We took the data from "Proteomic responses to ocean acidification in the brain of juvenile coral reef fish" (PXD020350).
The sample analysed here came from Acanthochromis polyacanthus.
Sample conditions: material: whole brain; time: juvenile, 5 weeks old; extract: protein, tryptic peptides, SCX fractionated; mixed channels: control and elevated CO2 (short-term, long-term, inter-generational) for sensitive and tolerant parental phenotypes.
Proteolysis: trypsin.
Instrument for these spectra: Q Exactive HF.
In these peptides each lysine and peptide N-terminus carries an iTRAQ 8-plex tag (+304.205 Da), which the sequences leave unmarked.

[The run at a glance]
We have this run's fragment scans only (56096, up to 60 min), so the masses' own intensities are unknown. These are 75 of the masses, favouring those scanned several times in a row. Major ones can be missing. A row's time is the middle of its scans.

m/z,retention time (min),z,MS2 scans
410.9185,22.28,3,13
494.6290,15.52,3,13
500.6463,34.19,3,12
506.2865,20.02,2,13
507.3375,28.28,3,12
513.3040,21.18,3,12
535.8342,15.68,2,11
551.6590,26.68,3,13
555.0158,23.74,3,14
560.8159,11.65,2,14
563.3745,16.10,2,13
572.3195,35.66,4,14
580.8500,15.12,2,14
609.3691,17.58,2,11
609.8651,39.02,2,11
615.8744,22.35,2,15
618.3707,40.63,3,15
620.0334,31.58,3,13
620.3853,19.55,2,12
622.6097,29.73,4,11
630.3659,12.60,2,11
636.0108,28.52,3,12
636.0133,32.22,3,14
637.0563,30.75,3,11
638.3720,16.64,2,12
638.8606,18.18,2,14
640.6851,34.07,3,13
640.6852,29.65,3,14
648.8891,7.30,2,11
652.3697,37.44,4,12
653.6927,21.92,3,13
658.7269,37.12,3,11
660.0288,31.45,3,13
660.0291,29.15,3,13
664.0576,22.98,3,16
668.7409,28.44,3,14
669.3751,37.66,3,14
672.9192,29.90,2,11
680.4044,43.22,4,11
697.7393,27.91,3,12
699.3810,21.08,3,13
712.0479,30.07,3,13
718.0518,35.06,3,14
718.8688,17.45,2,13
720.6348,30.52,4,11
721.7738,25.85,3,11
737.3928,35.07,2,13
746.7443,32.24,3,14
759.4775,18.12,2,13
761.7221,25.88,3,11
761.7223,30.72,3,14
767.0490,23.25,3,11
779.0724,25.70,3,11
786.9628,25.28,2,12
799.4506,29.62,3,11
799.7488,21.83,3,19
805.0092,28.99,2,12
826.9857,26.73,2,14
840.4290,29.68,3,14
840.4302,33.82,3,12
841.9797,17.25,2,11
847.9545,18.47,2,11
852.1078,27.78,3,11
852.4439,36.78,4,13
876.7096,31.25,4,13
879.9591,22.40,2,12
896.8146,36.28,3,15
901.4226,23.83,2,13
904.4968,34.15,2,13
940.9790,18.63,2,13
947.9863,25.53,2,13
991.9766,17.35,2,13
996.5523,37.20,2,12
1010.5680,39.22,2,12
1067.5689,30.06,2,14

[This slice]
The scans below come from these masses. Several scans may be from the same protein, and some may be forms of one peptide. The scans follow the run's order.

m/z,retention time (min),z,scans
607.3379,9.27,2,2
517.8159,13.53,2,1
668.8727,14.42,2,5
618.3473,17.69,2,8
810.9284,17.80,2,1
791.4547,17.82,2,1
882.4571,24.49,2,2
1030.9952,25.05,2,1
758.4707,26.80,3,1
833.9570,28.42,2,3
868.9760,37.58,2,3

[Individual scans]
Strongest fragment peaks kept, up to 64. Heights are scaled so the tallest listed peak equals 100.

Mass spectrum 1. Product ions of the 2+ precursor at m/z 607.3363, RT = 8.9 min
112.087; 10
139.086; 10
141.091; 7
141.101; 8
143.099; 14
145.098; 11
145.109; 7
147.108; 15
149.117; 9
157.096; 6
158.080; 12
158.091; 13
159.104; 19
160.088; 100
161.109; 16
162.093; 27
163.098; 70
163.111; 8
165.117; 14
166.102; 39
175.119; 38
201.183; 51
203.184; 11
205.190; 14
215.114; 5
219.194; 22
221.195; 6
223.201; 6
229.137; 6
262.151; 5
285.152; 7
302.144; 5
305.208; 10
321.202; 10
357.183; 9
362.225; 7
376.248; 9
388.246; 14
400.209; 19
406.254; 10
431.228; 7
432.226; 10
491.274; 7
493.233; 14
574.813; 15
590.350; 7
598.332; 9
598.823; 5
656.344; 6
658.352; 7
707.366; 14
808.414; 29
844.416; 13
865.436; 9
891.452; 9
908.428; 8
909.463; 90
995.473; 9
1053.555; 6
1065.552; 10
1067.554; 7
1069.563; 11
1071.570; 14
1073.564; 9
Ion assignments: y1 = 175.119; y5 = 493.233; y7 = 707.366; y8 = 808.414; b1 = 406.254; y1-NH3 = 158.091; y2-NH3 = 215.114; y3-NH3 = 302.144; b3-H2O = 590.350; parent-H2O++ = 598.332; parent-NH3++ = 598.823; Imm-R-NH3 = 112.087
Peptide: TTTISSSGR
Posterior probability: 90%

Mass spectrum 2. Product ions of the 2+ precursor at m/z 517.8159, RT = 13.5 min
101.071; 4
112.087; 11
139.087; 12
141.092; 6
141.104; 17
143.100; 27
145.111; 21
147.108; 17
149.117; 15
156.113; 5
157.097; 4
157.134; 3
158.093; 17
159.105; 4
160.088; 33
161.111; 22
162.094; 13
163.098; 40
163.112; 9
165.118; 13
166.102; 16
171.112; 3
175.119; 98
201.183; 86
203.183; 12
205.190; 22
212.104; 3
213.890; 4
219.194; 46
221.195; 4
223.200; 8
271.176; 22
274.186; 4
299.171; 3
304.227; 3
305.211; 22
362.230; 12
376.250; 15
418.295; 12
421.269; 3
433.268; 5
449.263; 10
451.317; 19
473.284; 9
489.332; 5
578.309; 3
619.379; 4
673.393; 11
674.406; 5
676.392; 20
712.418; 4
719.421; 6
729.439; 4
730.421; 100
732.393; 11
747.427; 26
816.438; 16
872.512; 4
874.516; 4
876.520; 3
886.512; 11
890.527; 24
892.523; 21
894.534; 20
Ion assignments: y1 = 175.119; y5 = 473.284; y7 = 673.393; b1 = 362.230; b2 = 449.263; b4 = 619.379; b5 = 676.392; b6 = 747.427; y1-NH3 = 158.093; y2-NH3 = 271.176; a2 = 421.269; internal LGGA = 299.171; Imm-R-NH3 = 112.087; cleaved tag = 305.211
Peptide: GSLGGAIR
Posterior probability: 85%

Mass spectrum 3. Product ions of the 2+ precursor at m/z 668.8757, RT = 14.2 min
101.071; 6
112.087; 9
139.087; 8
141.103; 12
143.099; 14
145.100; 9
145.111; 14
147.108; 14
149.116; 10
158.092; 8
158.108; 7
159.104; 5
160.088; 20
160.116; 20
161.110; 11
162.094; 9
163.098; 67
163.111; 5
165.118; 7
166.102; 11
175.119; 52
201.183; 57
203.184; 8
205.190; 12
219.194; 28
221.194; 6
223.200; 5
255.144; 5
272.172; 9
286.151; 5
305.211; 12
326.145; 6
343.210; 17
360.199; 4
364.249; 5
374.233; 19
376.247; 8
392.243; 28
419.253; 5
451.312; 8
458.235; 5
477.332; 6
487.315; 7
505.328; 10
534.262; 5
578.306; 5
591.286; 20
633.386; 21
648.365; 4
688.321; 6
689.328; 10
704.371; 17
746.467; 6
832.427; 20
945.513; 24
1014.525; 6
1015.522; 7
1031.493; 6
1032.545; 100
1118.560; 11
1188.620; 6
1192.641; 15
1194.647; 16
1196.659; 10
Ion assignments: y1 = 175.119; y3 = 360.199; y5 = 534.262; y6 = 591.286; y7 = 704.371; y8 = 832.427; y9 = 945.513; b1 = 392.243; b2 = 505.328; b3 = 633.386; b4 = 746.467; y1-NH3 = 158.092; y2-NH3 = 286.151; b2-H2O = 487.315; a1 = 364.249; a2 = 477.332; Imm-Q = 101.071; Imm-R-NH3 = 112.087; cleaved tag = 305.211
Peptide: SLQLGSSGQR
Posterior probability: 99%

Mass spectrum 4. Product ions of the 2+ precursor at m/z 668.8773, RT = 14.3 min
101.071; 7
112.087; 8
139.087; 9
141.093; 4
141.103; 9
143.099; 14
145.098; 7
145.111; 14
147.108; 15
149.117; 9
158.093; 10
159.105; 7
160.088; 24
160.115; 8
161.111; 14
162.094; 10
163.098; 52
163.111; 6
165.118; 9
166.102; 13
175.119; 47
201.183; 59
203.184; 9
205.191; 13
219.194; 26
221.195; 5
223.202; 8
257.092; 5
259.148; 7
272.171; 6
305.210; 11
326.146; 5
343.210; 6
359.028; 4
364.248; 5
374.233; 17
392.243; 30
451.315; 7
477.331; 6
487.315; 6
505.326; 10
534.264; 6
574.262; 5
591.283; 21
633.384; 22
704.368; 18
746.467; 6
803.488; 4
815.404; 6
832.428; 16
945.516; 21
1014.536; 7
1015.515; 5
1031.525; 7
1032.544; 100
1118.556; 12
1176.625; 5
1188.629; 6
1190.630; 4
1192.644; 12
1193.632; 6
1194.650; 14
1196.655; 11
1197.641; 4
Same precursor as scan 3 and at about the same time. Recurring here: that scan's b3, b4, y1, y5, y6, y7, y8 and y9.
Ion assignments: y1 = 175.119; y5 = 534.264; y6 = 591.283; y7 = 704.368; y8 = 832.428; y9 = 945.516; b1 = 392.243; b2 = 505.326; b3 = 633.384; b4 = 746.467; b5 = 803.488; y1-NH3 = 158.093; y6-NH3 = 574.262; y8-NH3 = 815.404; b2-H2O = 487.315; a1 = 364.248; a2 = 477.331; Imm-Q = 101.071; Imm-R-NH3 = 112.087; cleaved tag = 305.210
Peptide: SLQLGSSGQR
Posterior probability: 99%

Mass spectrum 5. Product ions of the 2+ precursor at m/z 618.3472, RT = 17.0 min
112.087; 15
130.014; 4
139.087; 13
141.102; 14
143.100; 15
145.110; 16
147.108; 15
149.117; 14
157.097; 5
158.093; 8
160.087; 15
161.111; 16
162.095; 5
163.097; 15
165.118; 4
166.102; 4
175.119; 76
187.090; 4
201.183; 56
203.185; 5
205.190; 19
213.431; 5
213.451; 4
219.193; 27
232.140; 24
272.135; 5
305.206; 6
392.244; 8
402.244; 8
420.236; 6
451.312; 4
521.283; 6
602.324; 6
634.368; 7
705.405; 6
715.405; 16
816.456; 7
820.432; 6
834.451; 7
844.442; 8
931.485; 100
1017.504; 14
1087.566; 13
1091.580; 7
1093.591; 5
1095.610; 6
Ion assignments: y1 = 175.119; y3 = 402.244; y5 = 602.324; y6 = 715.405; y7 = 844.442; b1 = 392.244; b2 = 521.283; b3 = 634.368; b4 = 705.405; b5 = 834.451; y1-NH3 = 158.093; y2-NH3 = 272.135; Imm-R-NH3 = 112.087
Peptide: SEIAELNR
Posterior probability: 99%

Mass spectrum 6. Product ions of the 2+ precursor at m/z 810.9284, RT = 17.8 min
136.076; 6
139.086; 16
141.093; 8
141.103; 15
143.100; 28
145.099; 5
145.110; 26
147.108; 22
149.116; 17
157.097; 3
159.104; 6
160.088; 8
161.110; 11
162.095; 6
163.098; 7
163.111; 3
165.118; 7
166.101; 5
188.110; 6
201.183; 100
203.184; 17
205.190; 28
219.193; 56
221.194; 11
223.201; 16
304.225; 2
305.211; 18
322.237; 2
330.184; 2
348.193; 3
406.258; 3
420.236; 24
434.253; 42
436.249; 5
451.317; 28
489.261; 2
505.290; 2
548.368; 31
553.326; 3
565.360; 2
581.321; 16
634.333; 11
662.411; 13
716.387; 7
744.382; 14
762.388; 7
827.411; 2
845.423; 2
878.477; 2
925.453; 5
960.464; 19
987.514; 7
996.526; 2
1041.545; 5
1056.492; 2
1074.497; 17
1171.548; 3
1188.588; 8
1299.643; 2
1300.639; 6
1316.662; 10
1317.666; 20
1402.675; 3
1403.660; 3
Ion assignments: y1 = 451.317; y2 = 565.360; y6 = 987.514; b1 = 420.236; b3 = 634.333; b5 = 762.388; b6 = 925.453; b7 = 1056.492; b5-H2O = 744.382; Imm-Y = 136.076; cleaved tag = 305.211
Peptide: DVDGAYMNK
Posterior probability: 90%

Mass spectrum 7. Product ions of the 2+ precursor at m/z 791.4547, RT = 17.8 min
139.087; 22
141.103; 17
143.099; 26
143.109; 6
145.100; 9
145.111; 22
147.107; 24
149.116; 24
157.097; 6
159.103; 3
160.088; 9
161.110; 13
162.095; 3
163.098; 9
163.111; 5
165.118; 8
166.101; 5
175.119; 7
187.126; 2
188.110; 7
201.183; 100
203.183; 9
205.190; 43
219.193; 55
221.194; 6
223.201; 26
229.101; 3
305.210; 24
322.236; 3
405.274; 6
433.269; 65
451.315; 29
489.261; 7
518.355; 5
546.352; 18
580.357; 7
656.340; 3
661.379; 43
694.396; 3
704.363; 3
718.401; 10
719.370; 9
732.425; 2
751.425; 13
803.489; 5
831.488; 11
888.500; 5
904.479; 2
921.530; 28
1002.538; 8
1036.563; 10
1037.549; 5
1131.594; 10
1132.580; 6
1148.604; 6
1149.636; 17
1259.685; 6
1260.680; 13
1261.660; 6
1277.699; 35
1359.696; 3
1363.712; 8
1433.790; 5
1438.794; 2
Ion assignments: y1 = 451.315; y2 = 580.357; y3 = 694.396; y4 = 751.425; y6 = 921.530; y7 = 1036.563; y8 = 1149.636; b1 = 433.269; b2 = 546.352; b3 = 661.379; b4 = 718.401; b5 = 831.488; b6 = 888.500; b7 = 1002.538; b8 = 1131.594; a1 = 405.274; a2 = 518.355; a5 = 803.489; cleaved tag = 305.210
Peptide: QLDGLGNEK
Posterior probability: 99%

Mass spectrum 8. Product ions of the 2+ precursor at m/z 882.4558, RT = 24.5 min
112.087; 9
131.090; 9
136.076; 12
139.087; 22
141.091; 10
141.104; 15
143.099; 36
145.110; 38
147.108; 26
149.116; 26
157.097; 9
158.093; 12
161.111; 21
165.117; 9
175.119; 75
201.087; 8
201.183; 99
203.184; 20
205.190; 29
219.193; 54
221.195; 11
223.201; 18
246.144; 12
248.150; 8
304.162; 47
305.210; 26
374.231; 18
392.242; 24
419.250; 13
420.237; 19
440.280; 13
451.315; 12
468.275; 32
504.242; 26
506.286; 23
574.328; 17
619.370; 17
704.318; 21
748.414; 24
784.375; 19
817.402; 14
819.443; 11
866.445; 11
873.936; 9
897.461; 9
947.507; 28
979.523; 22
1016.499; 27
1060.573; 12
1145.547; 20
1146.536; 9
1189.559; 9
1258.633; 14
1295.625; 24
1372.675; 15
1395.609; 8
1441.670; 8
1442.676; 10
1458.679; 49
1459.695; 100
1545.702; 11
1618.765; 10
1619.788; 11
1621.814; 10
Ion assignments: y1 = 175.119; y2 = 304.162; y4 = 504.242; y6 = 704.318; y7 = 817.402; y9 = 1016.499; y10 = 1145.547; y11 = 1258.633; y12 = 1372.675; b1 = 392.242; b2 = 506.286; b3 = 619.370; b4 = 748.414; b5 = 819.443; b6 = 947.507; y1-NH3 = 158.093; parent-NH3++ = 873.936; Imm-R-NH3 = 112.087; cleaved tag = 305.210
Peptide: SNLEAQIAEAEER
Posterior probability: 98%

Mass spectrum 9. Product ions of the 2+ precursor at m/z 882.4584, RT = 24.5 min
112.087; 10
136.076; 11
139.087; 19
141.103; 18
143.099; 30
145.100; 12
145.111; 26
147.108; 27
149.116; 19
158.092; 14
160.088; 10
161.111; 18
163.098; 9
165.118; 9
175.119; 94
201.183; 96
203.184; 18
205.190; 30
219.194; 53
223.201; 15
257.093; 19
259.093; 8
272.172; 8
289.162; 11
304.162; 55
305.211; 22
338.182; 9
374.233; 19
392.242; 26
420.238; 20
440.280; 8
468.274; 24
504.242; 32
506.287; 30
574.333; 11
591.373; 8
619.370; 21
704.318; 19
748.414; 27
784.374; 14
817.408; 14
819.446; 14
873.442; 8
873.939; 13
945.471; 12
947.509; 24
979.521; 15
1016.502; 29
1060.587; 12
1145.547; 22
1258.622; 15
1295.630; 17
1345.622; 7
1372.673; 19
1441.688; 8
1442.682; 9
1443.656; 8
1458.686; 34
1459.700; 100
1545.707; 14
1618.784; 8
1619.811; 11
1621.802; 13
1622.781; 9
Same precursor as scan 8 and at about the same time. Recurring here: scan 8's y2, y4, y6, y7, y9, y10, y11 and y12.
Ion assignments: y1 = 175.119; y2 = 304.162; y4 = 504.242; y6 = 704.318; y7 = 817.408; y8 = 945.471; y9 = 1016.502; y10 = 1145.547; y11 = 1258.622; y12 = 1372.673; b1 = 392.242; b2 = 506.287; b3 = 619.370; b4 = 748.414; b5 = 819.446; b6 = 947.509; b7 = 1060.587; y1-NH3 = 158.092; a3 = 591.373; parent-H2O++ = 873.442; parent-NH3++ = 873.939; Imm-R-NH3 = 112.087; cleaved tag = 305.211
Peptide: SNLEAQIAEAEER
Posterior probability: 99%

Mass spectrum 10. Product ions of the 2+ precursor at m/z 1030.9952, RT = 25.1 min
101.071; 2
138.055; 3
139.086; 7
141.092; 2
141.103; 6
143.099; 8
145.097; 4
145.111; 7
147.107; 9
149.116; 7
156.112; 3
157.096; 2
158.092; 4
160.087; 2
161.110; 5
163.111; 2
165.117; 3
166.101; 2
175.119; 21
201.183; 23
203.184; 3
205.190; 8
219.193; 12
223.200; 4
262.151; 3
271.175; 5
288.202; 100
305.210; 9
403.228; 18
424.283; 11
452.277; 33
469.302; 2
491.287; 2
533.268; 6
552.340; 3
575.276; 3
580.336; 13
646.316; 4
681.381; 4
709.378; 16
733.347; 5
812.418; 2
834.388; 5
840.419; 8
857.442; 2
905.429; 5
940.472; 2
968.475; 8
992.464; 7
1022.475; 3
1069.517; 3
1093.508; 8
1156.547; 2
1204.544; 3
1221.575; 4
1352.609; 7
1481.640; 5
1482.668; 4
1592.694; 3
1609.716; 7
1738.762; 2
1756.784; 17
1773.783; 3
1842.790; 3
Ion assignments: y1 = 175.119; y2 = 288.202; y3 = 403.228; y5 = 575.276; y6 = 646.316; y7 = 733.347; y8 = 834.388; y9 = 905.429; y10 = 992.464; y11 = 1093.508; y12 = 1221.575; y13 = 1352.609; y14 = 1481.640; y15 = 1609.716; b1 = 452.277; b2 = 580.336; b3 = 709.378; b4 = 840.419; b5 = 968.475; b6 = 1069.517; b7 = 1156.547; b14 = 1773.783; y1-NH3 = 158.092; y2-NH3 = 271.175; y12-NH3 = 1204.544; y15-NH3 = 1592.694; b14-NH3 = 1756.784; a1 = 424.283; a2 = 552.340; a3 = 681.381; parent-NH3++ = 1022.475; Imm-Q = 101.071; cleaved tag = 305.210
Peptide: FQEMQTSATSAGDDLR
Posterior probability: 99%

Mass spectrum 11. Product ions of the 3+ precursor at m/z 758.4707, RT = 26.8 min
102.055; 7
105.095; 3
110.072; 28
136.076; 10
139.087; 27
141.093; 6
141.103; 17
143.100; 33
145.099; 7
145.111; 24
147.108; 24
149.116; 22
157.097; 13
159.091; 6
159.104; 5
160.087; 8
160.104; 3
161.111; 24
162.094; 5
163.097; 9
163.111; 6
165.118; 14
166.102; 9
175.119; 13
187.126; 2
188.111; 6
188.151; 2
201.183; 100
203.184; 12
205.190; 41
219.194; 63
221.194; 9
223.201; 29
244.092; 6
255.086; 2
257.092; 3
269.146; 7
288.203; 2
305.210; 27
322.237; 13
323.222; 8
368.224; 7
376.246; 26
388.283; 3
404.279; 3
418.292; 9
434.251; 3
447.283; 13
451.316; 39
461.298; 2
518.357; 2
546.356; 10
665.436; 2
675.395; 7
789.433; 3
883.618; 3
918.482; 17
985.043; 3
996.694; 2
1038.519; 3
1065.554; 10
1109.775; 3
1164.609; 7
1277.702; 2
Ion assignments: y1 = 451.316; y2 = 883.618; y3 = 996.694; y4 = 1109.775; b1 = 376.246; b2 = 447.283; b3 = 546.356; b4 = 675.395; b5 = 789.433; b6 = 918.482; b7 = 1065.554; b8 = 1164.609; b9 = 1277.702; a3 = 518.357; Imm-E = 102.055; cleaved tag = 305.210
Peptide: AAVENEFVLLKK
Posterior probability: 99%

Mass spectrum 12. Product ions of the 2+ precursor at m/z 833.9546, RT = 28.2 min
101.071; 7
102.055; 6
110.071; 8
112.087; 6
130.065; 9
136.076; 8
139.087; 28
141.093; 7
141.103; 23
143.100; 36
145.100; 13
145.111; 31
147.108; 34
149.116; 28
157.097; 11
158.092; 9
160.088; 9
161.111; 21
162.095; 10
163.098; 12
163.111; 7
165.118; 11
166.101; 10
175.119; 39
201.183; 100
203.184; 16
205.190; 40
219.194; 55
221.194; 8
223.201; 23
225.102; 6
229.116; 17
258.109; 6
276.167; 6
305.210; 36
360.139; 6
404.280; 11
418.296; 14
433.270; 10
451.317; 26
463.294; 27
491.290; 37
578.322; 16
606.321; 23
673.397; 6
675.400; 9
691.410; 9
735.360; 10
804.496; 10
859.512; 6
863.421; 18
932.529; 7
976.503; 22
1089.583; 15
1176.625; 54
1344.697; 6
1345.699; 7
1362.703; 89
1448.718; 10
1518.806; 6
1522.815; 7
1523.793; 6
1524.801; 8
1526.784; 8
Ion assignments: y1 = 175.119; y2 = 276.167; y5 = 606.321; y6 = 735.360; y7 = 863.421; y8 = 976.503; y9 = 1089.583; y10 = 1176.625; b1 = 491.290; b2 = 578.322; b3 = 691.410; b4 = 804.496; y1-NH3 = 158.092; b3-H2O = 673.397; a1 = 463.294; Imm-Q = 101.071; Imm-E = 102.055; Imm-R-NH3 = 112.087; cleaved tag = 305.210
Peptide: WSLLQEQTTTR
Posterior probability: 99%

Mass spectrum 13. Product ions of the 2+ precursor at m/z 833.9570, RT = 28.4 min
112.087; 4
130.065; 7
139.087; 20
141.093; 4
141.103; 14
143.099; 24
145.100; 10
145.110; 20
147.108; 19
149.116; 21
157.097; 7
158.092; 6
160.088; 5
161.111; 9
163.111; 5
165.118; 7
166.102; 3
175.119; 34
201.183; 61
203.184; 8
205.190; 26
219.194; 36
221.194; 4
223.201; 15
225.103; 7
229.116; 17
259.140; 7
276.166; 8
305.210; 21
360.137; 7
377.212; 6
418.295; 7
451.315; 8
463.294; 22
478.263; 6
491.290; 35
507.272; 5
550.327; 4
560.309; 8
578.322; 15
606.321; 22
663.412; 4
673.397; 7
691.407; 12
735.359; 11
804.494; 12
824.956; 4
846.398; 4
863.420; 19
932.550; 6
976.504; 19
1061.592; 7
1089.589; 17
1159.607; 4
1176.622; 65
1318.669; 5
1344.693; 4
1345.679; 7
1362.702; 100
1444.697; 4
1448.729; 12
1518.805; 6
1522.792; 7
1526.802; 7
The same precursor as scan 12 and at about the same time. Recurring here: scan 12's y1, y2, y5, y6, y7, y8, y9 and y10.
Ion assignments: y1 = 175.119; y2 = 276.166; y3 = 377.212; y4 = 478.263; y5 = 606.321; y6 = 735.359; y7 = 863.420; y8 = 976.504; y9 = 1089.589; y10 = 1176.622; b1 = 491.290; b2 = 578.322; b3 = 691.407; b4 = 804.494; b5 = 932.550; b6 = 1061.592; y1-NH3 = 158.092; y2-NH3 = 259.140; y7-NH3 = 846.398; b2-H2O = 560.309; b3-H2O = 673.397; a1 = 463.294; a2 = 550.327; a3 = 663.412; parent-H2O++ = 824.956; Imm-R-NH3 = 112.087; cleaved tag = 305.210
Peptide: WSLLQEQTTTR
Posterior probability: 99%

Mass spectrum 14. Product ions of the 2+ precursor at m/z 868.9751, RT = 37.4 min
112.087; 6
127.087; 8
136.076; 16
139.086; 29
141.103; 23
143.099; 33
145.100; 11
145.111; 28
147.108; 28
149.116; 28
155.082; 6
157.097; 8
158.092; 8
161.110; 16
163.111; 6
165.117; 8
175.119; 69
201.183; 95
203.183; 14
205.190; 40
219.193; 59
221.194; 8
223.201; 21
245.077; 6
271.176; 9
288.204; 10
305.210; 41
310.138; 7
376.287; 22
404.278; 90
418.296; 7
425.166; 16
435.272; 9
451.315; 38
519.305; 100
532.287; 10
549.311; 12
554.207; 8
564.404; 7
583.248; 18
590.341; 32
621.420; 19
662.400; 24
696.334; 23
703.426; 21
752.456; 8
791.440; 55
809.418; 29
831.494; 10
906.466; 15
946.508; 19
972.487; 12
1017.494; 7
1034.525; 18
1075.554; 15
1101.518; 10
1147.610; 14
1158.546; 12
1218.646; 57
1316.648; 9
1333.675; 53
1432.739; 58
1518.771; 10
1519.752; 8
Ion assignments: y1 = 175.119; y2 = 288.204; y3 = 435.272; y4 = 549.311; y5 = 662.400; y6 = 791.440; y7 = 906.466; y8 = 1034.525; y9 = 1147.610; y10 = 1218.646; y11 = 1333.675; b1 = 404.278; b2 = 519.305; b3 = 590.341; b4 = 703.426; b5 = 831.494; b6 = 946.508; b7 = 1075.554; y1-NH3 = 158.092; y2-NH3 = 271.176; y4-NH3 = 532.287; y8-NH3 = 1017.494; y11-NH3 = 1316.648; b10-NH3 = 1432.739; a1 = 376.287; internal DE = 245.077; Imm-R-NH3 = 112.087; cleaved tag = 305.210
Peptide: VDALQDEINFLR
Posterior probability: 99%

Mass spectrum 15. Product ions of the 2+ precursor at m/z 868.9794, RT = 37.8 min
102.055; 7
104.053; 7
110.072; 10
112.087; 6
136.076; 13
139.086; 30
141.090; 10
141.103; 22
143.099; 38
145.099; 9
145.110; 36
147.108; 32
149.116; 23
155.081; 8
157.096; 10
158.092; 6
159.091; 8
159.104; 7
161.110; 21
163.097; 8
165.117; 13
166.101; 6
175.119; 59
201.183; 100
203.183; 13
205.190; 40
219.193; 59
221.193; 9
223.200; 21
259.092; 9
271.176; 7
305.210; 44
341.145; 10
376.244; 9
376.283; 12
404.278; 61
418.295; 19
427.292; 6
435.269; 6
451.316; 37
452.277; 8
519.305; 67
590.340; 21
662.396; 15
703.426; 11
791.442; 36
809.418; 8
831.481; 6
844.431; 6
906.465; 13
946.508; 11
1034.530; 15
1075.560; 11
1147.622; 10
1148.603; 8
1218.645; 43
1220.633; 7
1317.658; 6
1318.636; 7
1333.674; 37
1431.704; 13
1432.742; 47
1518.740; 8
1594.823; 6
Same precursor as scan 14 and at about the same time. Recurring here: that scan's y3, y5, y6, y7, y8, y9, y10 and y11.
Ion assignments: y1 = 175.119; y3 = 435.269; y5 = 662.396; y6 = 791.442; y7 = 906.465; y8 = 1034.530; y9 = 1147.622; y10 = 1218.645; y11 = 1333.674; b1 = 404.278; b2 = 519.305; b3 = 590.340; b4 = 703.426; b5 = 831.481; b6 = 946.508; b7 = 1075.560; y1-NH3 = 158.092; y2-NH3 = 271.176; b10-NH3 = 1432.742; a1 = 376.283; Imm-E = 102.055; Imm-R-NH3 = 112.087; cleaved tag = 305.210
Peptide: VDALQDEINFLR
Posterior probability: 99%

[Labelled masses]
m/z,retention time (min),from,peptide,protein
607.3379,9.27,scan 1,TTTISSSGR,Keratin 5 (A0A3Q1HRK5) (or a close relative)
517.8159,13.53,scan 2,GSLGGAIR,Keratin 5 (A0A3Q1HRK5) (or a close relative)
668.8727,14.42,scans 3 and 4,SLQLGSSGQR,Keratin 5 (A0A3Q1HRK5) (or a close relative)
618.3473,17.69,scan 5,SEIAELNR,Keratin 5 (A0A3Q1HRK5) (or a close relative)
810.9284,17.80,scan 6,DVDGAYMNK,Keratin 5 (A0A3Q1HRK5) (or a close relative)
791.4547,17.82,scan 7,QLDGLGNEK,Keratin 5 (A0A3Q1HRK5) (or a close relative)
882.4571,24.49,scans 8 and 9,SNLEAQIAEAEER,Keratin 5 (A0A3Q1HRK5) (or a close relative)
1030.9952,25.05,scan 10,FQEMQTSATSAGDDLR,Keratin 5 (A0A3Q1HRK5) (or a close relative)
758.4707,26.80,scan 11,AAVENEFVLLKK,Keratin 5 (A0A3Q1HRK5) (or a close relative)
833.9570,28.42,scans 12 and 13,WSLLQEQTTTR,Keratin 5 (A0A3Q1HRK5) (or a close relative)
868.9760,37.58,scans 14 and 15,VDALQDEINFLR,Keratin 5 (A0A3Q1HRK5) (or a close relative)

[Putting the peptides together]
- Scans 1, 2, 3, 4, 5, 6, 7, 8, 9, 10, 11, 12, 13, 14 and 15: 11 peptides of Keratin 5 (A0A3Q1HRK5). These scans cover residues 8-24, 38-47, 184-194, 211-219, 248-268, 275-286, 347-362, 366-373 and 390-402 of its 553 residues.